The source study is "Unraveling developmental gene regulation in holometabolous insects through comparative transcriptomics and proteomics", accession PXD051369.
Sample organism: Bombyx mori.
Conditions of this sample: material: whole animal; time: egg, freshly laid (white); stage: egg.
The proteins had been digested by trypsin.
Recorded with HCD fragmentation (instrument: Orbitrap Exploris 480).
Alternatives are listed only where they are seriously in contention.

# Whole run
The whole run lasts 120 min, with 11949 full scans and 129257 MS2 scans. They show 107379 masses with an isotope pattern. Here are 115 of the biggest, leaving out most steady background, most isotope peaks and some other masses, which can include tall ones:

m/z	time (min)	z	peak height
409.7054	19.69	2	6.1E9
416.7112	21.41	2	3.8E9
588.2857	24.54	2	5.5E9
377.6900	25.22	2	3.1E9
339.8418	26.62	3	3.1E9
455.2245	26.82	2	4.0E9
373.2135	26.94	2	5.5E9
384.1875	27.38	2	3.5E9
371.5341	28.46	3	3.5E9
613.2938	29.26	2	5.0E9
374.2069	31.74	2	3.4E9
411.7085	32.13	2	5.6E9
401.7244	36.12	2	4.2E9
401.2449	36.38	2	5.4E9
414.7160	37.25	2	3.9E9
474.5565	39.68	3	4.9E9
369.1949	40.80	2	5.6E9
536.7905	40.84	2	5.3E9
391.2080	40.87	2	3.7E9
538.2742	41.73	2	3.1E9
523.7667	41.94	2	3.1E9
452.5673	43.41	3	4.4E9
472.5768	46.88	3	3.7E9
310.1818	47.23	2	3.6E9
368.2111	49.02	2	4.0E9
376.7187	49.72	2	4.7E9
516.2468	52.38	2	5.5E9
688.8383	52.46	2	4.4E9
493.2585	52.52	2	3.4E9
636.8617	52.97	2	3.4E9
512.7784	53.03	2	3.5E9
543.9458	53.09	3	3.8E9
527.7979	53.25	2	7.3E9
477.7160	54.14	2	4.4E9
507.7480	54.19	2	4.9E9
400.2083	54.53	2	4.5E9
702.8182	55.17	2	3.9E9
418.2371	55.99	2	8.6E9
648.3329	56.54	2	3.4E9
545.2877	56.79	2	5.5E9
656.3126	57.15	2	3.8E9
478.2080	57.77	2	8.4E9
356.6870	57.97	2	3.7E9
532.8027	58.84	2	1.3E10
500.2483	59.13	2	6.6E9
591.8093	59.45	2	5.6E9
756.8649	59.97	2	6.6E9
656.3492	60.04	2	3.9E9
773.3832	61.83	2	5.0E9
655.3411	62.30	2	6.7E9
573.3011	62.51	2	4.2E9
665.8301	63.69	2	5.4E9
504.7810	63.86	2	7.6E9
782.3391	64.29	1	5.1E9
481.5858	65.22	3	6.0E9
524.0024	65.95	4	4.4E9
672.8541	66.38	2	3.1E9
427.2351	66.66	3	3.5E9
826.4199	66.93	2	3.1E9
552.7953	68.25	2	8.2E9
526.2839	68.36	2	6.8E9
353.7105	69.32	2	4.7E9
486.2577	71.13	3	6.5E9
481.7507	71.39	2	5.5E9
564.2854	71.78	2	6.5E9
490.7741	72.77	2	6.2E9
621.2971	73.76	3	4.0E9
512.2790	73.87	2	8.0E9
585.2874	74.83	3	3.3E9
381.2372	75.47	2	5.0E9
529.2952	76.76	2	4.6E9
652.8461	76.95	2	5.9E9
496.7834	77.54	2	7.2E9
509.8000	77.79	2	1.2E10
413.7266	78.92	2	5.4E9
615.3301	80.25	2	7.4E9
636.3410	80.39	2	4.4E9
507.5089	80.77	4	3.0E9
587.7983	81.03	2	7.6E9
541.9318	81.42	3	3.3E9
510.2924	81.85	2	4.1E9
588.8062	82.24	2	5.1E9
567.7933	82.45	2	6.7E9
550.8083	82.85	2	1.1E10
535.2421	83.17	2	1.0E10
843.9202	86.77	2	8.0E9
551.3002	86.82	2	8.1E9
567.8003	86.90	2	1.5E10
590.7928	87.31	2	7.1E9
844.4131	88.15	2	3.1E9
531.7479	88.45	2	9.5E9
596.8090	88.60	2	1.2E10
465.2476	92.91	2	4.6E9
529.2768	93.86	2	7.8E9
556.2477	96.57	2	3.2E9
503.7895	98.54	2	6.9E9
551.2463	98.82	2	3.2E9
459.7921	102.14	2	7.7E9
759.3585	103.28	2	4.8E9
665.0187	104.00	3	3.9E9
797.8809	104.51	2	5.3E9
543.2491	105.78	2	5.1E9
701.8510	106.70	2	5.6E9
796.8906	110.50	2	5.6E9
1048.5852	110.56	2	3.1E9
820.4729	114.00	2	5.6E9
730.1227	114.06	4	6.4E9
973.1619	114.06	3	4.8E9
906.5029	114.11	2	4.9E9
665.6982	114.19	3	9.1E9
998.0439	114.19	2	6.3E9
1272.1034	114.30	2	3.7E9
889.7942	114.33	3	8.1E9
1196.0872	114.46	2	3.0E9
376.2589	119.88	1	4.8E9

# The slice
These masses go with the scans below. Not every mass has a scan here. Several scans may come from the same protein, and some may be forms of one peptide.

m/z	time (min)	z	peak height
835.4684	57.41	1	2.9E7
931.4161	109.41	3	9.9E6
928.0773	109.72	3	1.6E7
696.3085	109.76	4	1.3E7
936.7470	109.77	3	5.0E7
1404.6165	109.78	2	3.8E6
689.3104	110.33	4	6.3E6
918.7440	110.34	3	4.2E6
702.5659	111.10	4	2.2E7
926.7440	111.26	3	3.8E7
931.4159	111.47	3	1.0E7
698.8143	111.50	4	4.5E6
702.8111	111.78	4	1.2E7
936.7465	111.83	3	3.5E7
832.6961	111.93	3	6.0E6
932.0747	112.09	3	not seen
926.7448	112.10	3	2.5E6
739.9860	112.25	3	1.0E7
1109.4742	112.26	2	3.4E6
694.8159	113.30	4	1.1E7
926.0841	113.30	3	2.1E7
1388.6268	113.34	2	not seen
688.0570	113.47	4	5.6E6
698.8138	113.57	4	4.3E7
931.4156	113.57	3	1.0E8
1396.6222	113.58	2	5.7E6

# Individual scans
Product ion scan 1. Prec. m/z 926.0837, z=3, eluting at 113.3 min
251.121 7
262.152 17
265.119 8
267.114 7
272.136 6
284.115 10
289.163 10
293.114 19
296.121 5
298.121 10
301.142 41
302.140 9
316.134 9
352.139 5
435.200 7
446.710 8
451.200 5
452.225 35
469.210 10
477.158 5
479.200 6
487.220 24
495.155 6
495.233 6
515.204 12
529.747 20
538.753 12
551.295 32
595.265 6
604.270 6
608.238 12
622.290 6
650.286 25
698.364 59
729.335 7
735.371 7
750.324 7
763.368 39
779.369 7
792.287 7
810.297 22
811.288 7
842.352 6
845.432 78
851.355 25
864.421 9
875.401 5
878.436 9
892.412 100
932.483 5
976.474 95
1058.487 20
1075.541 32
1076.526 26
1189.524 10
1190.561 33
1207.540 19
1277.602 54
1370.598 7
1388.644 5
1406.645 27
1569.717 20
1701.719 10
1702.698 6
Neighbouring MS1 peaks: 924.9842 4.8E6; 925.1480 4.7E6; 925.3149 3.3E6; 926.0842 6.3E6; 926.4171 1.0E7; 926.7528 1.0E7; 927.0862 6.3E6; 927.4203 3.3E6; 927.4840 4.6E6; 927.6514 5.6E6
Hits:
#1 [+26.0157]-HHWYLEPSMYESDVMFFVYNR, 80%
Assignments:
internal YE-CO 265.119
y2-NH3 272.136
y2 289.163
internal YE 293.114
internal PSM-H2O 298.121
b2 301.142
internal PSM 316.134
y3-NH3 435.200
b6^2+ 446.710
y3 452.225
b3-H2O 469.210
internal PSMY 479.200
b3 487.220
b7^2+ 495.233
b8-H2O^2+ 529.747
b8^2+ 538.753
y4 551.295
b9-H2O^2+ 595.265
b9^2+ 604.270
internal PSMYE 608.238
a4 622.290
b4 650.286
y5 698.364
a5 735.371
b11^2+ 750.324
b5 763.368
b13-H2O^2+ 842.352
y6 845.432
b13^2+ 851.355
a6 864.421
b6 892.412
y7 976.474
b8-H2O 1058.487
y8 1075.541
b9-H2O 1189.524
y9 1190.561
b9 1207.540
y10 1277.602
b10 1370.598
y11-H2O 1388.644
y11 1406.645
y12 1569.717
b13 1701.719

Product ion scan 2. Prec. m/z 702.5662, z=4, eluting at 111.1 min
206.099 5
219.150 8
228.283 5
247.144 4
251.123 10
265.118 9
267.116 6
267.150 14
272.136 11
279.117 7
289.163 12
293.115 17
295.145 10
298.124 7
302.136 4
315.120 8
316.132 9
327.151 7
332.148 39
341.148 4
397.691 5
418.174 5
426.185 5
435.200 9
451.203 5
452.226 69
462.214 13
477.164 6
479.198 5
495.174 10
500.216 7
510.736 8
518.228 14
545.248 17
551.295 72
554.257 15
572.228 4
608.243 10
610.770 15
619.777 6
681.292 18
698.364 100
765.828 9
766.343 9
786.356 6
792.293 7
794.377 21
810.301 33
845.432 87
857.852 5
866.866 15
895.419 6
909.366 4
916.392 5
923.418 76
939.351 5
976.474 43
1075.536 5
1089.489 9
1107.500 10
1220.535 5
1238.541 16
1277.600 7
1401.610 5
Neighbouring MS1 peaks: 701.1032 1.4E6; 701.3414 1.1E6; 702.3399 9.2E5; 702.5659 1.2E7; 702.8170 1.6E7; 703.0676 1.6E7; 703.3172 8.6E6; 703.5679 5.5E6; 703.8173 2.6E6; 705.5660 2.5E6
Hits:
#1 HH[+57.0215]WYLEPSMYESDVMFFVYNR, 35%
#2 H[+57.0215]HWYLEPSMYESDVMFFVYNR, 35%
Assignments (first sequence):
internal FV-CO 219.150
internal FV 247.144
internal MF-CO 251.123
internal YE-CO 265.118
internal FF-CO 267.150
y2-NH3 272.136
internal MF 279.117
y2 289.163
internal YE 293.115
internal FF 295.145
internal PSM-H2O 298.124
internal SDV 302.136
internal PSM 316.132
b2 332.148
b4^2+ 341.148
b5^2+ 397.691
internal MFF 426.185
y3-NH3 435.200
y3 452.226
b6^2+ 462.214
internal PSMY 479.198
internal YESD 495.174
b3-H2O 500.216
b7^2+ 510.736
b3 518.228
b8-H2O^2+ 545.248
y4 551.295
b8^2+ 554.257
internal PSMYE 608.243
b9-H2O^2+ 610.770
b9^2+ 619.777
b4 681.292
y5 698.364
b11^2+ 765.828
b5 794.377
y6 845.432
b13-H2O^2+ 857.852
b13^2+ 866.866
a6 895.419
b14^2+ 916.392
b6 923.418
y7 976.474
y8 1075.536
b8-H2O 1089.489
b8 1107.500
b9-H2O 1220.535
b9 1238.541
y10 1277.600
b10 1401.610

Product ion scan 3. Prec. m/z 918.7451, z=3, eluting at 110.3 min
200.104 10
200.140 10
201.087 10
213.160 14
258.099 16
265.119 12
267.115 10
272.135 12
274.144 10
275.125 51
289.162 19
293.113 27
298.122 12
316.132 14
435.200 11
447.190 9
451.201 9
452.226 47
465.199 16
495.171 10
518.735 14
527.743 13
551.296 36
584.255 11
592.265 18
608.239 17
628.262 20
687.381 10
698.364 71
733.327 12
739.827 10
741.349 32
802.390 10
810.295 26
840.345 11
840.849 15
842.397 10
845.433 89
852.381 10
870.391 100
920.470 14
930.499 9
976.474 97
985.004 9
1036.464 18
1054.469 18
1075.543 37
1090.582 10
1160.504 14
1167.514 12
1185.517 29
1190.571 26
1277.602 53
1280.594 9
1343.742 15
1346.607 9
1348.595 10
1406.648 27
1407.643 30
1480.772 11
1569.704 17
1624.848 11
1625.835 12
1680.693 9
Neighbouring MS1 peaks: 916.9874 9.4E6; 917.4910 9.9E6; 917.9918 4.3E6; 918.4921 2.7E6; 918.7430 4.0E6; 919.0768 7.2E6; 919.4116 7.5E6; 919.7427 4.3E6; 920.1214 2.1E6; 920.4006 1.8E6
Hits:
#1 HHW[+3.9949]YLEPSMYESDVMFFVYNR, 90%
Assignments:
internal YE-CO 265.119
y2-NH3 272.135
b2 275.125
y2 289.162
internal YE 293.113
internal PSM-H2O 298.122
internal PSM 316.132
y3-NH3 435.200
b3-H2O 447.190
y3 452.226
b3 465.199
internal YESD 495.171
b8-H2O^2+ 518.735
b8^2+ 527.743
y4 551.296
b9-H2O^2+ 584.255
internal PSMYE 608.239
b4 628.262
y5 698.364
b5 741.349
b13^2+ 840.345
b13^2+ M+1 840.849
a6 842.397
y6 845.433
b6-H2O 852.381
b6 870.391
y7 976.474
b8-H2O 1036.464
b8 1054.469
y8 1075.543
b9-H2O 1167.514
b9 1185.517
y9 1190.571
y10 1277.602
y11 1406.648
y11 M+1 1407.643
y12 1569.704

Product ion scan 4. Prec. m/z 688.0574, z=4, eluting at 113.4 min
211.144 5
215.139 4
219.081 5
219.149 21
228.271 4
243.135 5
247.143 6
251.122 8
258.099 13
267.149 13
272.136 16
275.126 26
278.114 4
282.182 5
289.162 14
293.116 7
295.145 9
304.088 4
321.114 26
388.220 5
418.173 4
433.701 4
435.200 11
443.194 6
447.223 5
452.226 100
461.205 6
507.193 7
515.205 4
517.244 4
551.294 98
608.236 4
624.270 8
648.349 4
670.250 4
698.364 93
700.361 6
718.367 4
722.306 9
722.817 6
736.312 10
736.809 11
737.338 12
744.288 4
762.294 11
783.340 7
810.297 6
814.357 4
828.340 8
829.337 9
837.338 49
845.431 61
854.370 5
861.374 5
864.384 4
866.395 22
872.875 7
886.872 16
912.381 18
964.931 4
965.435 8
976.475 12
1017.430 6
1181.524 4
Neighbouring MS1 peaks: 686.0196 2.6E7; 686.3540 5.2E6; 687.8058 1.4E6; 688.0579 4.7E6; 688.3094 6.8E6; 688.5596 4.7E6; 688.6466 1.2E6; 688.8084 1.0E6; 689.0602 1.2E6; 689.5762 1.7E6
Hits: not identified

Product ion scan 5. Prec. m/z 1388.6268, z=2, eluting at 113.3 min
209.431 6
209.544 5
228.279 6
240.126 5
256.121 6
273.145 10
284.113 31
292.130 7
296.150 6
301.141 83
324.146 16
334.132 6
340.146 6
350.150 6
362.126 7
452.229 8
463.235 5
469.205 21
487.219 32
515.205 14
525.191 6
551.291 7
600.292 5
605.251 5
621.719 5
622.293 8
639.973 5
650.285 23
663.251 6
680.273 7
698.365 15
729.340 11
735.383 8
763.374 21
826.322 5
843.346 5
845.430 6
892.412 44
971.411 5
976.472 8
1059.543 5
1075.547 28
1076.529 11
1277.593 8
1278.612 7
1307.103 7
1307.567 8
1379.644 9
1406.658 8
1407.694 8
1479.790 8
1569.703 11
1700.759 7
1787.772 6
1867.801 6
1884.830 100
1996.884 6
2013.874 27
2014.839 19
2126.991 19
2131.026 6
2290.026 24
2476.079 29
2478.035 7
Compared with scan 3, the neutral mass is about 22.03 Da heavier. The peaks in common include scan 3's y4, y5, y6, y7, y8, y10, y11 and y12. Shifted by that mass: that scan's b3 to 487.219, b4 to 650.285, b5 to 763.374, b6 to 892.412.
Hits:
#1 [+26.0157]-HHWYLEPSMYESDVMFFVYNR, 90%
Assignments:
a2 273.145
internal HW-CO 296.150
b2 301.141
internal HW 324.146
internal WY 350.150
y3 452.229
internal WYL 463.235
b3-H2O 469.205
b3 487.219
y4 551.291
internal HWYL 600.292
a4 622.293
b4 650.285
y5 698.365
b5 763.374
y6 845.430
b6 892.412
y7 976.472
y8 1075.547
y10 1277.593
y20^2+ 1307.103
y11 1406.658
y12 1569.703
y13 1700.759
y14 1787.772
y15-NH3 1867.801
y15 1884.830
y16-NH3 1996.884
y16 2013.874
y17 2126.991
y18 2290.026
y19 2476.079

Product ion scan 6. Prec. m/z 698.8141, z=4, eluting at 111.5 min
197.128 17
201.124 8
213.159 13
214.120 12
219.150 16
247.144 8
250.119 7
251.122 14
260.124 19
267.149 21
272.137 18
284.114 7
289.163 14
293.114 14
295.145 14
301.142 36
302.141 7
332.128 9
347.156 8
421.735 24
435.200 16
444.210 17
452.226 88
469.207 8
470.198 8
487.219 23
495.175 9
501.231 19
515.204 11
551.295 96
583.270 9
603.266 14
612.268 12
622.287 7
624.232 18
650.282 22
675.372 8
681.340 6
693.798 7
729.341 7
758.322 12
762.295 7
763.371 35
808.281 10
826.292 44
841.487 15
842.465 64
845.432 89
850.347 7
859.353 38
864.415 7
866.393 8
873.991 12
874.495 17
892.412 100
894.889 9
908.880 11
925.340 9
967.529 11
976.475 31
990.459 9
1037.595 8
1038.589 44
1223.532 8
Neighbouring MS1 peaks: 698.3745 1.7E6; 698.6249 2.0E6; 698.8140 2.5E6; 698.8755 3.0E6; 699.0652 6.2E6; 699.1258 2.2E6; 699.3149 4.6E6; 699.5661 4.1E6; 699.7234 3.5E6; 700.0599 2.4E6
Compared with scan 5, this peptide measures about 15.99 Da heavier. Recurring here: that scan's b3, b4, b5, b6, y3, y4, y6 and y7.
Hits:
#1 [+26.0157]-HHWYLEPSM[+15.9949]YESDVMFFVYNR, 80%
Assignments:
internal FV-CO 219.150
internal FV 247.144
internal FF-CO 267.149
y2-NH3 272.137
y2 289.163
internal YE 293.114
internal FF 295.145
b2 301.142
internal PSM[+15.9949] 332.128
y3-NH3 435.200
y3 452.226
b3-H2O 469.207
b3 487.219
internal YESD 495.175
y4 551.295
b9-H2O^2+ 603.266
b9^2+ 612.268
a4 622.287
internal PSM[+15.9949]YE 624.232
b4 650.282
y5-NH3 681.340
b10^2+ 693.798
b11^2+ 758.322
b5 763.371
y6 845.432
b13-H2O^2+ 850.347
b13^2+ 859.353
a6 864.415
b6 892.412
b14^2+ 908.880
y7 976.475
b9 1223.532

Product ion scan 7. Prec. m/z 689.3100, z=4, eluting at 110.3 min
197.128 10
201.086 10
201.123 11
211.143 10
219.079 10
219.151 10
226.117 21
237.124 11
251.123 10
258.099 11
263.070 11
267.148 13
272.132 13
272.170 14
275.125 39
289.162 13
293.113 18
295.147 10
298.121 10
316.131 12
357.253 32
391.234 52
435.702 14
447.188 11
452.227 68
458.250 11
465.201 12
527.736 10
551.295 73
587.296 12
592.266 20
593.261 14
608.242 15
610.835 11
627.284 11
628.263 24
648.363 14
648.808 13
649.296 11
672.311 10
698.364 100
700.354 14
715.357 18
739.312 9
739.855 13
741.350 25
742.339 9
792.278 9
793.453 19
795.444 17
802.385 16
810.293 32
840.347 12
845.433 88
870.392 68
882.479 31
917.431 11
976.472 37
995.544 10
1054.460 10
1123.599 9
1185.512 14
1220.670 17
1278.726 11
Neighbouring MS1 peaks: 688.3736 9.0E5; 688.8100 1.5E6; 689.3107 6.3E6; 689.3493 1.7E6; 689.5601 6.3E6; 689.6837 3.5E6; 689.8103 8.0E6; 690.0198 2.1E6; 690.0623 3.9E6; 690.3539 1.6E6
Same neutral mass as scan 3, at another charge and at about the same time. The peaks in common include that scan's b9, b13^2+, y2, y3, y4, y5, y6 and y7.
Hits:
#1 HHW[+3.9949]YLEPSMYESDVMFFVYNR, 90%
Assignments:
internal SM 219.079
internal FF-CO 267.148
y2-NH3 272.132
b2 275.125
y2 289.162
internal YE 293.113
internal FF 295.147
internal PSM-H2O 298.121
internal PSM 316.131
b6^2+ 435.702
b3-H2O 447.188
y3 452.227
b3 465.201
b8^2+ 527.736
y4 551.295
b9^2+ 593.261
internal PSMYE 608.242
b4 628.263
y5 698.364
b11^2+ 739.312
b5 741.350
b13^2+ 840.347
y6 845.433
b6 870.392
y7 976.472
b9 1185.512

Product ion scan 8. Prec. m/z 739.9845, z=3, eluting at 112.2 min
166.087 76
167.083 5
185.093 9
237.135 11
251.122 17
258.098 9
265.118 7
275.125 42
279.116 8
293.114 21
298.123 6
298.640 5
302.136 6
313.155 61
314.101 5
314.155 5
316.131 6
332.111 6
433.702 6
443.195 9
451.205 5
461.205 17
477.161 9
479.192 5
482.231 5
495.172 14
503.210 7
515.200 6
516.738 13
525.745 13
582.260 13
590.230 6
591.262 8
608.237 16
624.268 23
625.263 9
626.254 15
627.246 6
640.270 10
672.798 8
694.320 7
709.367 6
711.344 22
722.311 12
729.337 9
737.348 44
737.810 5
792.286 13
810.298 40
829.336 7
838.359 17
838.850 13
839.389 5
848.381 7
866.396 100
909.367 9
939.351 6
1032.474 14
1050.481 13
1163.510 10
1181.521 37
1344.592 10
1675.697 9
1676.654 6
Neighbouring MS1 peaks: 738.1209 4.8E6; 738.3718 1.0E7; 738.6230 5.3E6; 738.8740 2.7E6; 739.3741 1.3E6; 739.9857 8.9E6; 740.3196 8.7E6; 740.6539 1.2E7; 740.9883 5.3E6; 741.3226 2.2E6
Hits:
#1 HHWYLEPSMYESDVMFF, 99%
Assignments:
y1 166.087
internal PS-H2O 167.083
internal PS 185.093
internal MF-CO 251.122
internal YE-CO 265.118
b2 275.125
internal MF 279.116
internal YE 293.114
internal PSM-H2O 298.123
internal SDV 302.136
y2 313.155
internal ESD-H2O 314.101
internal PSM 316.131
internal ESD 332.111
b6^2+ 433.702
b3-H2O 443.195
b3 461.205
b7^2+ 482.231
internal YESD 495.172
b8-H2O^2+ 516.738
b8^2+ 525.745
b9-H2O^2+ 582.260
b9^2+ 591.262
internal PSMYE 608.237
b4 624.268
b10^2+ 672.798
b5 737.348
b13-H2O^2+ 829.336
b6-H2O 848.381
b6 866.396
b8-H2O 1032.474
b8 1050.481
b9-H2O 1163.510
b9 1181.521
b10 1344.592
b13 1675.697

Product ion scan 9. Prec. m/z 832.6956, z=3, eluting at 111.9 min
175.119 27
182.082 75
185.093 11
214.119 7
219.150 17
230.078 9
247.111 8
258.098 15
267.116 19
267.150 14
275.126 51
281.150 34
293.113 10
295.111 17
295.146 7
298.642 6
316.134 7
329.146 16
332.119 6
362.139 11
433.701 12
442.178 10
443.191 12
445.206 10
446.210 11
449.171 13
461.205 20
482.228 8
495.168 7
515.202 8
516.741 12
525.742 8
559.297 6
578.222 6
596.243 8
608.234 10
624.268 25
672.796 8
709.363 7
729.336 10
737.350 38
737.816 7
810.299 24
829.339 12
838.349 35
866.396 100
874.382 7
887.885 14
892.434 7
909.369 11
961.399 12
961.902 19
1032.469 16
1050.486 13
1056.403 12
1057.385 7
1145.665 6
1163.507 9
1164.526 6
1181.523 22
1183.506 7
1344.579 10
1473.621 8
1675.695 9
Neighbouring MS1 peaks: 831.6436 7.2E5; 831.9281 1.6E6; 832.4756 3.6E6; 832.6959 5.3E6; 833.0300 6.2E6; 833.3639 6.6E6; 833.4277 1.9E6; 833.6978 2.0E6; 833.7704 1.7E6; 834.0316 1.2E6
Relative to scan 8, this peptide measures about 278.13 Da heavier. Shared peaks include scan 8's b6^2+, b7^2+, b8, b8^2+, b9, b10, b10^2+ and b13.
Hits:
#1 HHWYLEPSMYESDVM[+15.9949]FFVY, 99%
Assignments:
y1 182.082
internal PS 185.093
internal VM[+15.9949] 247.111
internal MY-CO 267.116
internal FF-CO 267.150
b2 275.126
y2 281.150
internal YE 293.113
internal MY 295.111
internal FF 295.146
internal PSM 316.134
internal DVM[+15.9949] 362.139
b6^2+ 433.701
internal M[+15.9949]FF 442.178
b3-H2O 443.191
internal SDVM[+15.9949] 449.171
b3 461.205
b7^2+ 482.228
b8-H2O^2+ 516.741
b8^2+ 525.742
b4 624.268
b10^2+ 672.796
a5 709.363
b5 737.350
b13-H2O^2+ 829.339
b13^2+ 838.349
b6 866.396
b14^2+ 887.885
b15^2+ 961.399
b15^2+ M+1 961.902
b8-H2O 1032.469
b8 1050.486
b9-H2O 1163.507
b9 1181.523
b10 1344.579
b11 1473.621
b13 1675.695

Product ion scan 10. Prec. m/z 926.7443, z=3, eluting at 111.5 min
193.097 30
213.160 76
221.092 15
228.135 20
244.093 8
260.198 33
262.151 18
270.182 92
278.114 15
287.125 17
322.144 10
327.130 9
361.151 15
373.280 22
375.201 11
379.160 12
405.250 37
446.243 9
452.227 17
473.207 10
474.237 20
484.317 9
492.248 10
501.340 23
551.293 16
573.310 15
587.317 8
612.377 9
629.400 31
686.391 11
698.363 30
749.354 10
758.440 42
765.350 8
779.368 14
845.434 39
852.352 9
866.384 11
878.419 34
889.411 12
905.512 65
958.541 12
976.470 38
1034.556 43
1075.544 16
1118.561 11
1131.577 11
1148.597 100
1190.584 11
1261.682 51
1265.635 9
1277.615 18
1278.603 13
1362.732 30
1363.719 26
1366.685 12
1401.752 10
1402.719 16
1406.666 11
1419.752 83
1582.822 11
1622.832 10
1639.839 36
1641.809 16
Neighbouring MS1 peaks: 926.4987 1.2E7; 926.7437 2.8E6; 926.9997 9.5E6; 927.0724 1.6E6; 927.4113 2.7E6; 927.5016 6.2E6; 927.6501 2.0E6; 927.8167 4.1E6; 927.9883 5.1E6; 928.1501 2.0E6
Hits: no confident match

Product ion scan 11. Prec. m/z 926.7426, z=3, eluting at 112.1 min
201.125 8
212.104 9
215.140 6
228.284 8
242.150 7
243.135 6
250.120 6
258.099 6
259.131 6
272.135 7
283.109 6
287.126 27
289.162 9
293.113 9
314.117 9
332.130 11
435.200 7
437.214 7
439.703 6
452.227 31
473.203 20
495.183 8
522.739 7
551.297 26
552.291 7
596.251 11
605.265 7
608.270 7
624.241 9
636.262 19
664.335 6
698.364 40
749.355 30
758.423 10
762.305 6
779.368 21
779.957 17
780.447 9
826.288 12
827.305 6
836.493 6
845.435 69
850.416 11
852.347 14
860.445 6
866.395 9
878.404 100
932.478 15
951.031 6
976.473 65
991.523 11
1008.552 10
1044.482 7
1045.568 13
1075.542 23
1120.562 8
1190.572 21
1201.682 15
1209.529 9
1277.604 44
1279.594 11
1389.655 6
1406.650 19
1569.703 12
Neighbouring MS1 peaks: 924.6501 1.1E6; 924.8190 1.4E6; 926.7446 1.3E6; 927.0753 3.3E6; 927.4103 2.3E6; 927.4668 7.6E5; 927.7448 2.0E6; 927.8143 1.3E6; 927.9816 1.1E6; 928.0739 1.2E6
Relative to scan 5, this peptide measures about 1.97 Da heavier. The peaks in common include scan 5's y4, y5, y6, y7, y8, y10, y11 and y12.
Hits:
#1 HHWYLEPS[+27.9949]MYESDVMFFVYNR, 85%
Assignments:
internal LE-CO 215.140
internal LE 243.135
y2-NH3 272.135
y2 289.162
internal YE 293.113
y3-NH3 435.200
y3 452.227
y4 551.297
b9-H2O^2+ 596.251
b9^2+ 605.265
y5 698.364
y6 845.435
b13^2+ 852.347
b6 866.395
y7 976.473
y8 1075.542
y9 1190.572
b9 1209.529
y10 1277.604
y11 1406.650
y12 1569.703

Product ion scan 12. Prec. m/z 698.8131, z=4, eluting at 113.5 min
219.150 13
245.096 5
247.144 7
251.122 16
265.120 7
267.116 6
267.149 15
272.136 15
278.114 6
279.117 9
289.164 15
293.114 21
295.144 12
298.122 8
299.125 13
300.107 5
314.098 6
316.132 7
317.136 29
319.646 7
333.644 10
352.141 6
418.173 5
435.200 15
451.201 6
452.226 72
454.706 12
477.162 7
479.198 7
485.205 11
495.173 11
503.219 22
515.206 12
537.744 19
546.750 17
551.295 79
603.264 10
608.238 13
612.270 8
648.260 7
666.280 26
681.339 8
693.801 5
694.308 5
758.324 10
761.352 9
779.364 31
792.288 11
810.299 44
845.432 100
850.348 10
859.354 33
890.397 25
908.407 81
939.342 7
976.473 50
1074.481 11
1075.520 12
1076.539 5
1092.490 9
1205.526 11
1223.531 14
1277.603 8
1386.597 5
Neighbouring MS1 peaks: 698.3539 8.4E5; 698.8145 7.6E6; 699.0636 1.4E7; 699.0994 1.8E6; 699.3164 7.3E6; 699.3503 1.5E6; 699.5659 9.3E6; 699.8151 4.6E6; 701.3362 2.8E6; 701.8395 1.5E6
Compared with scan 11, the neutral mass is about 14.02 Da heavier. Recurring here: scan 11's y2, y3, y4, y6, y7 and y10. Shifted by that mass, divided by the ion's charge: scan 11's b9 to 1223.531, b9^2+ to 612.270, b13^2+ to 859.354.
Hits:
#1 [+42.0106]-HHWYLEPSMYESDVMFFVYNR, 85%
Assignments:
internal FV-CO 219.150
internal FV 247.144
internal MF-CO 251.122
internal YE-CO 265.120
internal FF-CO 267.149
y2-NH3 272.136
internal YN 278.114
internal MF 279.117
y2 289.164
internal YE 293.114
internal FF 295.144
internal PSM-H2O 298.122
b2-H2O 299.125
internal PSM 316.132
b2 317.136
b4^2+ 333.644
y3-NH3 435.200
y3 452.226
b6^2+ 454.706
internal PSMY 479.198
b3-H2O 485.205
internal YESD 495.173
b3 503.219
b8-H2O^2+ 537.744
b8^2+ 546.750
y4 551.295
b9-H2O^2+ 603.264
internal PSMYE 608.238
b9^2+ 612.270
b4 666.280
y5-NH3 681.339
b10^2+ 693.801
parent-H2O^4+ 694.308
b11^2+ 758.324
b5-H2O 761.352
b5 779.364
y6 845.432
b13-H2O^2+ 850.348
b13^2+ 859.354
b6-H2O 890.397
b6 908.407
y7 976.473
b8-H2O 1074.481
b8 1092.490
b9-H2O 1205.526
b9 1223.531
y10 1277.603
b10 1386.597

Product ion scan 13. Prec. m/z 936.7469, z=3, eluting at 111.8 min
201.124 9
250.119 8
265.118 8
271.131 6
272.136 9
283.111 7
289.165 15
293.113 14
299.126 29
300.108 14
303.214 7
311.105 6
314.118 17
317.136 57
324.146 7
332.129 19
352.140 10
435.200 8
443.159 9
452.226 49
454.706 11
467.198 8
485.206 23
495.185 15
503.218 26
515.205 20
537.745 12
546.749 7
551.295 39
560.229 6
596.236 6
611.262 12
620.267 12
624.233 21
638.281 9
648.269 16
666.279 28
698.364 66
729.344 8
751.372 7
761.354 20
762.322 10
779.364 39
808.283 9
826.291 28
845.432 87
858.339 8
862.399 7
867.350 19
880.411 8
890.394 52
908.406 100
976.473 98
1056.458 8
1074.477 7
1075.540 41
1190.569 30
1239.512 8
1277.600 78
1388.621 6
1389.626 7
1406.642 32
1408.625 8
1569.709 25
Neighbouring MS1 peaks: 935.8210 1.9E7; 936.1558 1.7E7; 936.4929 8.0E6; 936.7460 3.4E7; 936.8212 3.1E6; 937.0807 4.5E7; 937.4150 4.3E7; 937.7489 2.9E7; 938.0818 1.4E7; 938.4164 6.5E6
Against scan 12, the neutral mass is about 16.00 Da heavier. The peaks in common include scan 12's b6^2+, b8^2+, y2, y3, y4, y6, y7 and y10. Shifted by that mass, divided by the ion's charge: scan 12's b9^2+ to 620.267, b13^2+ to 867.350.
Hits:
#1 [+42.0106]-HHWYLEPSM[+15.9949]YESDVMFFVYNR, 80%
Assignments:
internal YE-CO 265.118
y2-NH3 272.136
internal M[+15.9949]Y-CO 283.111
y2 289.165
internal YE 293.113
b2-H2O 299.126
internal M[+15.9949]Y 311.105
internal PSM[+15.9949]-H2O 314.118
b2 317.136
internal HW 324.146
internal PSM[+15.9949] 332.129
y3-NH3 435.200
y3 452.226
b6^2+ 454.706
b3-H2O 485.206
b3 503.218
b8-H2O^2+ 537.745
b8^2+ 546.749
y4 551.295
b9-H2O^2+ 611.262
b9^2+ 620.267
internal PSM[+15.9949]YE 624.233
a4 638.281
b4-H2O 648.269
b4 666.279
y5 698.364
a5 751.372
b5-H2O 761.354
b5 779.364
y6 845.432
b13-H2O^2+ 858.339
b13^2+ 867.350
a6 880.411
b6-H2O 890.394
b6 908.406
y7 976.473
b8-H2O 1074.477
y8 1075.540
y9 1190.569
y10 1277.600
y11-H2O 1388.621
y11-NH3 1389.626
y11 1406.642
y12 1569.709

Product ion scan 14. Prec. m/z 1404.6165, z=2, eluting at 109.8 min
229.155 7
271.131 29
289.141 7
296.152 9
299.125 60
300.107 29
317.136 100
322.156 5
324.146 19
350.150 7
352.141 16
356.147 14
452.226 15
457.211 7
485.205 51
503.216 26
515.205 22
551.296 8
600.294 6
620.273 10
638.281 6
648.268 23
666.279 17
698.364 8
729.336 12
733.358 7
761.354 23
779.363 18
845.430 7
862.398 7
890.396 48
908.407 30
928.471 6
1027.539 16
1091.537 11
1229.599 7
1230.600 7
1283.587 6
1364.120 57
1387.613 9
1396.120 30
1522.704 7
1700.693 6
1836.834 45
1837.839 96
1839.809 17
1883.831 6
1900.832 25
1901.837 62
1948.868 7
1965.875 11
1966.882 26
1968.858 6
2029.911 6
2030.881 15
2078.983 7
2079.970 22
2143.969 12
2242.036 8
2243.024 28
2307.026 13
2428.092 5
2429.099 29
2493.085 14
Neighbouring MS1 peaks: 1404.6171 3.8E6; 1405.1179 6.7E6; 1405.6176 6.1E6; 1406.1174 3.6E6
Compared with scan 12, this peptide measures about 16.00 Da heavier. The peaks in common include scan 12's b2, b3, b4, b5, b6, y3, y4 and y6.
Hits:
#1 [+42.0106]-HHWYLEPSMYESDVM[+15.9949]FFVYNR, 75%
Assignments:
a2 289.141
internal HW-CO 296.152
b2-H2O 299.125
b2 317.136
internal WY-CO 322.156
internal HW 324.146
internal WY 350.150
y3 452.226
b3-H2O 485.205
b3 503.216
y4 551.296
internal HWYL 600.294
a4 638.281
b4-H2O 648.268
b4 666.279
y5 698.364
b5-H2O 761.354
b5 779.363
y6 845.430
b6-H2O 890.396
b6 908.407
y7-CH4SO 928.471
y8-CH4SO 1027.539
y8 1091.537
y10-CH4SO 1229.599
y10-CH4SO M+1 1230.600
y15-CH4SO 1836.834
y15-CH4SO M+1 1837.839
y15 1900.832
y16-CH4SO 1965.875
y19-CH4SO 2428.092

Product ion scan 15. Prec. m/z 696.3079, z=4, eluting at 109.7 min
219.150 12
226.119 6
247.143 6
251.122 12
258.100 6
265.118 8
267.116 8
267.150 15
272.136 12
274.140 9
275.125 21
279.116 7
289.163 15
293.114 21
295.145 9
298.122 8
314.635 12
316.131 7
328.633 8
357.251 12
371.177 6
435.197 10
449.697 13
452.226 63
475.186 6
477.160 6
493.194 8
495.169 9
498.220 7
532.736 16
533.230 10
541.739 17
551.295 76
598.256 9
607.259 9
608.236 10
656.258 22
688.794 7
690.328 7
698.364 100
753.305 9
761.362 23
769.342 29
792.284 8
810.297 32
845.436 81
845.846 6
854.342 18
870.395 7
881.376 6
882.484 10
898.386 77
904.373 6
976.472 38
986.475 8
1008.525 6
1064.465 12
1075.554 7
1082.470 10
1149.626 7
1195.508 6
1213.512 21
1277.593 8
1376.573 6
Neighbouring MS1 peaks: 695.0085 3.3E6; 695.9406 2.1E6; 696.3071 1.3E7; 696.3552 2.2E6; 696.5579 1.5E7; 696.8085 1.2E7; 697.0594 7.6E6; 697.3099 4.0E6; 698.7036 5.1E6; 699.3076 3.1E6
Compared with scan 11, the neutral mass is about 4.00 Da heavier. Shared peaks include that scan's y2, y3, y4, y5, y6, y7 and y10. Shifted by that mass, divided by the ion's charge: scan 11's b9 to 1213.512, b9^2+ to 607.259, b13^2+ to 854.342.
Hits:
#1 HHW[+31.9898]YLEPSMYESDVMFFVYNR, 90%
Assignments:
internal FV-CO 219.150
internal FV 247.143
internal MF-CO 251.122
internal YE-CO 265.118
internal FF-CO 267.150
y2-NH3 272.136
b2 275.125
internal MF 279.116
y2 289.163
internal YE 293.114
internal FF 295.145
internal PSM-H2O 298.122
internal PSM 316.131
b4^2+ 328.633
y3-NH3 435.197
b6^2+ 449.697
y3 452.226
b3-H2O 475.186
b3 493.194
internal YESD 495.169
b7^2+ 498.220
b8-H2O^2+ 532.736
b8^2+ 541.739
y4 551.295
b9-H2O^2+ 598.256
b9^2+ 607.259
internal PSMYE 608.236
b4 656.258
b10^2+ 688.794
y5 698.364
b5 769.342
y6 845.436
b13^2+ 854.342
a6 870.395
b6 898.386
y7 976.472
b8-H2O 1064.465
b8 1082.470
b9-H2O 1195.508
b9 1213.512
y10 1277.593
b10 1376.573

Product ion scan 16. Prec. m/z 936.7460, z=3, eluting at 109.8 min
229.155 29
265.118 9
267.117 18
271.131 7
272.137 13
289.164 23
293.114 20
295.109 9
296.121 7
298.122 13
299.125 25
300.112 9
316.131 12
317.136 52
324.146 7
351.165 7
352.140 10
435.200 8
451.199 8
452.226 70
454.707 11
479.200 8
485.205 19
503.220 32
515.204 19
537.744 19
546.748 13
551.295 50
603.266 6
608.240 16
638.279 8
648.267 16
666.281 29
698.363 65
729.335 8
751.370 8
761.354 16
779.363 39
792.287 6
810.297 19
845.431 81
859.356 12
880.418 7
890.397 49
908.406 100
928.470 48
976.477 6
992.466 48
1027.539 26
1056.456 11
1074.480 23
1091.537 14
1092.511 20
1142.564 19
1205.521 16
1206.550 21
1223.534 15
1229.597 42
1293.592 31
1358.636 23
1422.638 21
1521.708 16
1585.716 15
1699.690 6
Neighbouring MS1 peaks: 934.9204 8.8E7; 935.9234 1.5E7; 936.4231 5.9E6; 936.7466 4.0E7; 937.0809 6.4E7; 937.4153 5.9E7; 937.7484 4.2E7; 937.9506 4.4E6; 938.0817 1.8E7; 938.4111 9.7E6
Compared with scan 12, this peptide measures about 15.99 Da heavier. Recurring here: that scan's b6^2+, b8^2+, b9, b13^2+, y2, y3, y4 and y6. Moved by the same mass: scan 12's y7 to 992.466, y10 to 1293.592.
Hits:
#1 [+42.0106]-HHWYLEPSMYESDVM[+15.9949]FFVYNR, 80%
Assignments:
internal YE-CO 265.118
y2-NH3 272.137
y2 289.164
internal YE 293.114
internal PSM-H2O 298.122
b2-H2O 299.125
internal PSM 316.131
b2 317.136
internal HW 324.146
y3-NH3 435.200
y3 452.226
b6^2+ 454.707
internal PSMY 479.200
b3-H2O 485.205
b3 503.220
b8-H2O^2+ 537.744
b8^2+ 546.748
y4 551.295
b9-H2O^2+ 603.266
internal PSMYE 608.240
b4-H2O 648.267
b4 666.281
y5 698.363
a5 751.370
b5-H2O 761.354
b5 779.363
y6 845.431
b13^2+ 859.356
b6-H2O 890.397
b6 908.406
y7-CH4SO 928.470
y7 992.466
y8-CH4SO 1027.539
b8-H2O 1074.480
y8 1091.537
y9-CH4SO 1142.564
b9-H2O 1205.521
b9 1223.534
y10-CH4SO 1229.597
y10 1293.592
y11-CH4SO 1358.636
y11 1422.638
y12-CH4SO 1521.708
y12 1585.716
b13-H2O 1699.690

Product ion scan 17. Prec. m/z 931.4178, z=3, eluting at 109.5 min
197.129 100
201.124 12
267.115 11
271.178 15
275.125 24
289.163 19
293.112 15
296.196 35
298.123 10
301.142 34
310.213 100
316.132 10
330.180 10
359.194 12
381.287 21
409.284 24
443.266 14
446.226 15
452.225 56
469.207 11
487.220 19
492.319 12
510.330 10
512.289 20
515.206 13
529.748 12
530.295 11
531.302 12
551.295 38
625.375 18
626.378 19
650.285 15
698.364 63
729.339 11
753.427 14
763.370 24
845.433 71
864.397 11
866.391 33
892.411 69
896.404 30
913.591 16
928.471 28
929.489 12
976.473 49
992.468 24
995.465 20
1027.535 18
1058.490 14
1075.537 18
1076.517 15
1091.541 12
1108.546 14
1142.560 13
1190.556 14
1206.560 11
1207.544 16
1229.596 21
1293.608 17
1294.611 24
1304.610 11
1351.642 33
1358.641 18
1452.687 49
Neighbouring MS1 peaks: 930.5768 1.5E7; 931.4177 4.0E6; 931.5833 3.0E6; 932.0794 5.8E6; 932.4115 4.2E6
Against scan 5, the neutral mass is about 15.99 Da heavier. Recurring here: that scan's b3, b4, b5, b6, y3, y4, y5 and y6. Shifted by that mass: that scan's y7 to 992.468, y8 to 1091.541, y10 to 1293.608.
Hits:
#1 [+26.0157]-HHWYLEPSMYESDVM[+15.9949]FFVYNR, 65%
Assignments:
y2 289.163
internal PSM-H2O 298.123
b2 301.142
internal PSM 316.132
y3 452.225
b3-H2O 469.207
b3 487.220
b8-H2O^2+ 529.748
y4 551.295
b4 650.285
y5 698.364
b5 763.370
y6 845.433
b6 892.411
y7-CH4SO 928.471
y7 992.468
y8-CH4SO 1027.535
b8-H2O 1058.490
y8 1091.541
y9-CH4SO 1142.560
y9 1206.560
b9 1207.544
y10-CH4SO 1229.596
y10 1293.608
y10 M+1 1294.611
y11-CH4SO 1358.641

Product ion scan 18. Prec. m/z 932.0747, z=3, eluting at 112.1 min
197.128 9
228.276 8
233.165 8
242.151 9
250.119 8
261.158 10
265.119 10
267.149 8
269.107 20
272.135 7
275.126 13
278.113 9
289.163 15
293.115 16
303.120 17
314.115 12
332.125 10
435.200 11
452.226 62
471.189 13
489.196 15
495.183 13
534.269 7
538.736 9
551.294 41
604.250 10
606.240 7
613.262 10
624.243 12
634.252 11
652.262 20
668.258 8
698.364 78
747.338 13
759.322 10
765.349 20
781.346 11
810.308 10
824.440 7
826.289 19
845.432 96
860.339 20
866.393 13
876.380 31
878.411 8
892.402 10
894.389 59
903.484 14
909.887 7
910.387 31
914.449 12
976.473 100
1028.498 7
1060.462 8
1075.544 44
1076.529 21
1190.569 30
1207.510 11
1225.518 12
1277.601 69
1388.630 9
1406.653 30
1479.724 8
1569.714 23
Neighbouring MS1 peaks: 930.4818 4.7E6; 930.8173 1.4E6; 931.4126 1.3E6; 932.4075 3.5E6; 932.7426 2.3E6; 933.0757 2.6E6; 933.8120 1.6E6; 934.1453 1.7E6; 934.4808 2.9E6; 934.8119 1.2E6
Against scan 11, this peptide measures about 16.00 Da heavier. Shared peaks include scan 11's y5, y6, y7, y8, y9, y10, y11 and y12. Moved by the same mass, divided by the ion's charge: scan 11's b9 to 1225.518, b9^2+ to 613.262, b13^2+ to 860.339.
Hits:
#1 [+27.9949]-HHWYLEPSM[+15.9949]YESDVMFFVYNR, 50%
Assignments:
internal YN-CO 250.119
internal YE-CO 265.119
y2-NH3 272.135
a2 275.126
internal YN 278.113
y2 289.163
internal YE 293.115
b2 303.120
y3-NH3 435.200
y3 452.226
b3-H2O 471.189
b3 489.196
y4-NH3 534.269
y4 551.294
b9-H2O^2+ 604.250
b9^2+ 613.262
b4-H2O 634.252
b4 652.262
y5 698.364
b5-H2O 747.338
b11^2+ 759.322
b5 765.349
y6 845.432
b13^2+ 860.339
a6 866.393
b6-H2O 876.380
b6 894.389
b14^2+ 909.887
y7 976.473
b8-H2O 1060.462
y8 1075.544
y9 1190.569
b9-H2O 1207.510
b9 1225.518
y10 1277.601
y11-H2O 1388.630
y11 1406.653
y12 1569.714

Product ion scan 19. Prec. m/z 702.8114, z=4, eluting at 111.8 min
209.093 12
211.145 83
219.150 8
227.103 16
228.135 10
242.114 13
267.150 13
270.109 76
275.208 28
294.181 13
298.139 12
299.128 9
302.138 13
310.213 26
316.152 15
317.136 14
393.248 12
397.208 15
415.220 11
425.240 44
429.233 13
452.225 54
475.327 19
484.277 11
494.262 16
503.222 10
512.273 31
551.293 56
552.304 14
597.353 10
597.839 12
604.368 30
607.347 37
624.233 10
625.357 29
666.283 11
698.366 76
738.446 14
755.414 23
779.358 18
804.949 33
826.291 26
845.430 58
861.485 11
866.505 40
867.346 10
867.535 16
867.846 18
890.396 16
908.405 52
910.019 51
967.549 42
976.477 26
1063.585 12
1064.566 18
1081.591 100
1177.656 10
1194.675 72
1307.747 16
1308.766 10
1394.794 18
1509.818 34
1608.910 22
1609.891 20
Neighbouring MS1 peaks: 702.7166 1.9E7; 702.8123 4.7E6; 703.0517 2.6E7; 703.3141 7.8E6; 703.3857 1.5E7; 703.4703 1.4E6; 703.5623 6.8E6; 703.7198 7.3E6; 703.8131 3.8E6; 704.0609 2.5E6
Against scan 12, this peptide measures about 15.99 Da heavier. Recurring here: that scan's b3, b4, b5, b6, y3, y4, y6 and y7. Moved by the same mass, divided by the ion's charge: scan 12's b13^2+ to 867.346.
Hits:
#1 [+42.0106]-HHWYLEPSM[+15.9949]YESDVMFFVYNR, 80%
Assignments:
b2-H2O 299.128
internal SDV 302.138
b2 317.136
y3 452.225
b3 503.222
y4 551.293
internal PSM[+15.9949]YE 624.233
b4 666.283
y5 698.366
b5 779.358
y6 845.430
b13^2+ 867.346
b13^2+ M+1 867.846
b6-H2O 890.396
b6 908.405
y7 976.477

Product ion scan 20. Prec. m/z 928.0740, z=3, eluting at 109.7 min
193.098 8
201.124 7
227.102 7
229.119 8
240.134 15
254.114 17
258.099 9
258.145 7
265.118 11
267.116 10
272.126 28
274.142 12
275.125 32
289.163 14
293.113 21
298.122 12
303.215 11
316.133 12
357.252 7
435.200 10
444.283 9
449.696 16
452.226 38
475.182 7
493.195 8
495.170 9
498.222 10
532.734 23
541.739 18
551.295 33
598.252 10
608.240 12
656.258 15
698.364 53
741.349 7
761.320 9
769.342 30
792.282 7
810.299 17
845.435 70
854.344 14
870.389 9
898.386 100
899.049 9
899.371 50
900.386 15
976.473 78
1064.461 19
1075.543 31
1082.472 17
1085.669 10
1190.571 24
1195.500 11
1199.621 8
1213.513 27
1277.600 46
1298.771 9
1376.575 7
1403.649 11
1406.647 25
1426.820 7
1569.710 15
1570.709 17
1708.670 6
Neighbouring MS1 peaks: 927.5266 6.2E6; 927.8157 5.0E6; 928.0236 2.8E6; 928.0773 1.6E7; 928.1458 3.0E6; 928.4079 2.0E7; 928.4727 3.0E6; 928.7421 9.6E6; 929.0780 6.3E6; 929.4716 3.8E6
The same neutral mass as scan 15, at another charge and at about the same time. The peaks in common include that scan's b13^2+, y2, y3, y4, y5, y6, y7 and y10.
Hits:
#1 HHW[+31.9898]YLEPSMYESDVMFFVYNR, 90%
Assignments:
internal EP 227.102
internal YE-CO 265.118
b2 275.125
y2 289.163
internal YE 293.113
internal PSM-H2O 298.122
internal PSM 316.133
y3-NH3 435.200
b6^2+ 449.696
y3 452.226
b3-H2O 475.182
b3 493.195
internal YESD 495.170
b7^2+ 498.222
b8-H2O^2+ 532.734
b8^2+ 541.739
y4 551.295
b9-H2O^2+ 598.252
internal PSMYE 608.240
b4 656.258
y5 698.364
a5 741.349
b5 769.342
y6 845.435
b13^2+ 854.344
a6 870.389
b6 898.386
y7 976.473
b8-H2O 1064.461
y8 1075.543
b8 1082.472
y9 1190.571
b9-H2O 1195.500
b9 1213.513
y10 1277.600
b10 1376.575
y11 1406.647
y12 1569.710
y12 M+1 1570.709

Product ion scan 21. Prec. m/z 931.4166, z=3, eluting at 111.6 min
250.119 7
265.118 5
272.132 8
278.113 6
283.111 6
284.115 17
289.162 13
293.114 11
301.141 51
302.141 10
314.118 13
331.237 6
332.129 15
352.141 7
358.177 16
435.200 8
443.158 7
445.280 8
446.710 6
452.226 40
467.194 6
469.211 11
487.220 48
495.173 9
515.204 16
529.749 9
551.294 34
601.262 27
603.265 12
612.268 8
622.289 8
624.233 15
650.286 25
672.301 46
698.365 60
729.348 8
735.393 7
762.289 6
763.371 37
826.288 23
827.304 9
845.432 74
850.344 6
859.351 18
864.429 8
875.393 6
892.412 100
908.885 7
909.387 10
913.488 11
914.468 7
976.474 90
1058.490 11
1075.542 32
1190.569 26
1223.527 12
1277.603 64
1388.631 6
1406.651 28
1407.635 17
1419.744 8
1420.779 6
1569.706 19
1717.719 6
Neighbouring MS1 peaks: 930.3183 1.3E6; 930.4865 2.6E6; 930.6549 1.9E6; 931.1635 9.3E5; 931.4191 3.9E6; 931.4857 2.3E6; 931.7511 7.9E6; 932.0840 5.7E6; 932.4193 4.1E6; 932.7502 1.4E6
Against scan 5, the neutral mass is about 15.99 Da heavier. Recurring here: scan 5's y4, y5, y6, y7, y8, y10, y11 and y12.
Hits:
#1 [+26.0157]-HHWYLEPSM[+15.9949]YESDVMFFVYNR, 75%
Assignments:
internal YN-CO 250.119
internal YE-CO 265.118
internal YN 278.113
y2 289.162
internal YE 293.114
b2 301.141
internal PSM[+15.9949]-H2O 314.118
internal PSM[+15.9949] 332.129
y3-NH3 435.200
b6^2+ 446.710
y3 452.226
b3-H2O 469.211
b3 487.220
internal YESD 495.173
b8-H2O^2+ 529.749
y4 551.294
b9-H2O^2+ 603.265
b9^2+ 612.268
a4 622.289
internal PSM[+15.9949]YE 624.233
b4 650.286
y5 698.365
b5 763.371
y6 845.432
b13-H2O^2+ 850.344
b13^2+ 859.351
b6 892.412
b14^2+ 908.885
b14^2+ M+1 909.387
y7 976.474
b8-H2O 1058.490
y8 1075.542
y9 1190.569
b9 1223.527
y10 1277.603
y11-H2O 1388.631
y11 1406.651
y12 1569.706

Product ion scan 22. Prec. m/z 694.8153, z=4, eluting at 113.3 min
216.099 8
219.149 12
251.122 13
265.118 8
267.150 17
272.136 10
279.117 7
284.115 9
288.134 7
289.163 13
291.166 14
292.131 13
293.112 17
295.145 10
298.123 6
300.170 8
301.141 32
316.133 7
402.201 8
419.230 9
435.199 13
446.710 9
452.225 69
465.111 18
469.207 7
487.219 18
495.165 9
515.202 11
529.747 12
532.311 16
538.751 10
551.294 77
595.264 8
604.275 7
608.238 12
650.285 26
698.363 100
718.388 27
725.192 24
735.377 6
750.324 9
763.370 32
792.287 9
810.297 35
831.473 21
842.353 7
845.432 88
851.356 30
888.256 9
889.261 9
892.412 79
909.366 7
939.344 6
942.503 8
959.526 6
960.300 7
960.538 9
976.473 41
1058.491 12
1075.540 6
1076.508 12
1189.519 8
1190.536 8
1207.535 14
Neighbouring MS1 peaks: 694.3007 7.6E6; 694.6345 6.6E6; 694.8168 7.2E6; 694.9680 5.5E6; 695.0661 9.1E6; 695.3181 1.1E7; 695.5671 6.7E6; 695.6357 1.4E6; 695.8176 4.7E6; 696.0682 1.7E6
The same neutral mass as scan 5, in a different charge state and at about the same time. The peaks in common include scan 5's b5, b6, y3, y4, y5, y6, y7 and y8.
Hits:
#1 [+26.0157]-HHWYLEPSMYESDVMFFVYNR, 80%
Assignments:
internal MF-CO 251.122
internal YE-CO 265.118
internal FF-CO 267.150
y2-NH3 272.136
internal MF 279.117
y2 289.163
internal YE 293.112
internal FF 295.145
internal PSM-H2O 298.123
b2 301.141
internal PSM 316.133
y3-NH3 435.199
b6^2+ 446.710
y3 452.225
b3-H2O 469.207
b3 487.219
b8-H2O^2+ 529.747
b8^2+ 538.751
y4 551.294
b9-H2O^2+ 595.264
b9^2+ 604.275
internal PSMYE 608.238
b4 650.285
y5 698.363
a5 735.377
b11^2+ 750.324
b5 763.370
b13-H2O^2+ 842.353
y6 845.432
b13^2+ 851.356
b6 892.412
y7 976.473
b8-H2O 1058.491
y8 1075.540
b9-H2O 1189.519
b9 1207.535

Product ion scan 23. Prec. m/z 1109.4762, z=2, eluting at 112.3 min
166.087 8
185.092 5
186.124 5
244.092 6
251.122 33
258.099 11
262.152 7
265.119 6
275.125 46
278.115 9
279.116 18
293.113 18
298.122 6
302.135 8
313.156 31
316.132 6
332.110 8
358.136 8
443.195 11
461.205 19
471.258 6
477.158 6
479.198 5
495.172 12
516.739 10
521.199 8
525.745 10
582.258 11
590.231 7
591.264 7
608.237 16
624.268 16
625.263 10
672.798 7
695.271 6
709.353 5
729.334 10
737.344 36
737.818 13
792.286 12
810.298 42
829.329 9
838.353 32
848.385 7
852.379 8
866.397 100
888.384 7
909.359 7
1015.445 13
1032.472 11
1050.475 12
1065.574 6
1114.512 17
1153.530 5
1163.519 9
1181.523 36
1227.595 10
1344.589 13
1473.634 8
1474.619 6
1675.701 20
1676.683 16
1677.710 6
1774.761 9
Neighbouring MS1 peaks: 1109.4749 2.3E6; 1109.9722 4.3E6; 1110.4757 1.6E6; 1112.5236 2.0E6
The same neutral mass as scan 8, at another charge and at about the same time. Recurring here: that scan's b8^2+, b9, b9^2+, b10, b10^2+, b13, y1 and y2.
Hits:
#1 HHWYLEPSMYESDVMFF, 99%
Assignments:
y1 166.087
internal PS 185.092
internal MF-CO 251.122
internal YE-CO 265.119
b2 275.125
internal MF 279.116
internal YE 293.113
internal PSM-H2O 298.122
internal SDV 302.135
y2 313.156
internal PSM 316.132
internal ESD 332.110
b3-H2O 443.195
b3 461.205
internal PSMY 479.198
internal YESD 495.172
b8-H2O^2+ 516.739
b8^2+ 525.745
b9-H2O^2+ 582.258
b9^2+ 591.264
internal PSMYE 608.237
b4 624.268
b10^2+ 672.798
internal PSMYES 695.271
b13^2+ 838.353
b6-H2O 848.385
b6 866.397
b8-H2O 1032.472
b8 1050.475
a9 1153.530
b9-H2O 1163.519
b9 1181.523
b10 1344.589
b11 1473.634
b13 1675.701
b14 1774.761

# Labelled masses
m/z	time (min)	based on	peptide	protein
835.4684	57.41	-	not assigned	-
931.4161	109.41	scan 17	[+26.0157]-HHWYLEPSMYESDVM[+15.9949]FFVYNR (uncertain)	Low molecular mass lipoprotein PBMHP-6 (P09334), if the peptide is right
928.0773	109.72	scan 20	HHW[+31.9898]YLEPSMYESDVMFFVYNR	Low molecular mass lipoprotein PBMHP-6 (P09334)
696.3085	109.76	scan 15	HHW[+31.9898]YLEPSMYESDVMFFVYNR	Low molecular mass lipoprotein PBMHP-6 (P09334)
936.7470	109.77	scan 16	[+42.0106]-HHWYLEPSMYESDVM[+15.9949]FFVYNR (uncertain)	Low molecular mass lipoprotein PBMHP-6 (P09334), if the peptide is right
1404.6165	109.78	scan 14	[+42.0106]-HHWYLEPSMYESDVM[+15.9949]FFVYNR (uncertain)	Low molecular mass lipoprotein PBMHP-6 (P09334), if the peptide is right
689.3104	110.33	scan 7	HHW[+3.9949]YLEPSMYESDVMFFVYNR	Low molecular mass lipoprotein PBMHP-6 (P09334)
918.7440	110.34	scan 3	HHW[+3.9949]YLEPSMYESDVMFFVYNR	Low molecular mass lipoprotein PBMHP-6 (P09334)
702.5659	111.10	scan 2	HH[+57.0215]WYLEPSMYESDVMFFVYNR (only a guess)	Low molecular mass lipoprotein PBMHP-6 (P09334), if the peptide is right
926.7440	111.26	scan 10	not assigned	-
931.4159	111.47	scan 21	[+26.0157]-HHWYLEPSM[+15.9949]YESDVMFFVYNR (uncertain)	Low molecular mass lipoprotein PBMHP-6 (P09334), if the peptide is right
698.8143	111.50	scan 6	[+26.0157]-HHWYLEPSM[+15.9949]YESDVMFFVYNR (uncertain)	Low molecular mass lipoprotein PBMHP-6 (P09334), if the peptide is right
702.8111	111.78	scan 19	[+42.0106]-HHWYLEPSM[+15.9949]YESDVMFFVYNR (uncertain)	Low molecular mass lipoprotein PBMHP-6 (P09334), if the peptide is right
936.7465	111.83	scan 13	[+42.0106]-HHWYLEPSM[+15.9949]YESDVMFFVYNR (uncertain)	Low molecular mass lipoprotein PBMHP-6 (P09334), if the peptide is right
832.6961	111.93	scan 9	HHWYLEPSMYESDVM[+15.9949]FFVY	Low molecular mass lipoprotein PBMHP-6 (P09334)
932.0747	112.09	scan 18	[+27.9949]-HHWYLEPSM[+15.9949]YESDVMFFVYNR (uncertain)	Low molecular mass lipoprotein PBMHP-6 (P09334), if the peptide is right
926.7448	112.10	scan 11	HHWYLEPS[+27.9949]MYESDVMFFVYNR	Low molecular mass lipoprotein PBMHP-6 (P09334)
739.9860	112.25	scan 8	HHWYLEPSMYESDVMFF	Low molecular mass lipoprotein PBMHP-6 (P09334)
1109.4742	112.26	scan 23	HHWYLEPSMYESDVMFF	Low molecular mass lipoprotein PBMHP-6 (P09334)
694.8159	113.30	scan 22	[+26.0157]-HHWYLEPSMYESDVMFFVYNR (uncertain)	Low molecular mass lipoprotein PBMHP-6 (P09334), if the peptide is right
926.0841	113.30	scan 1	[+26.0157]-HHWYLEPSMYESDVMFFVYNR (uncertain)	Low molecular mass lipoprotein PBMHP-6 (P09334), if the peptide is right
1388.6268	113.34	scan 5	[+26.0157]-HHWYLEPSMYESDVMFFVYNR	Low molecular mass lipoprotein PBMHP-6 (P09334)
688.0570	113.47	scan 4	not assigned	-
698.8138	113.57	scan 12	[+42.0106]-HHWYLEPSMYESDVMFFVYNR	Low molecular mass lipoprotein PBMHP-6 (P09334)
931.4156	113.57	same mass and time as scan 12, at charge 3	[+42.0106]-HHWYLEPSMYESDVMFFVYNR	Low molecular mass lipoprotein PBMHP-6 (P09334)
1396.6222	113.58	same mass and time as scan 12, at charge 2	[+42.0106]-HHWYLEPSMYESDVMFFVYNR	Low molecular mass lipoprotein PBMHP-6 (P09334)

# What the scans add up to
- Scans 3, 5, 7, 8, 9, 11, 12, 15, 20 and 23: 3 peptides of Low molecular mass lipoprotein PBMHP-6 (P09334). These scans cover residues 195-215 of its 256 residues. Scans 1, 2, 6, 13, 14, 16, 17, 18, 19, 21 and 22 may belong here too.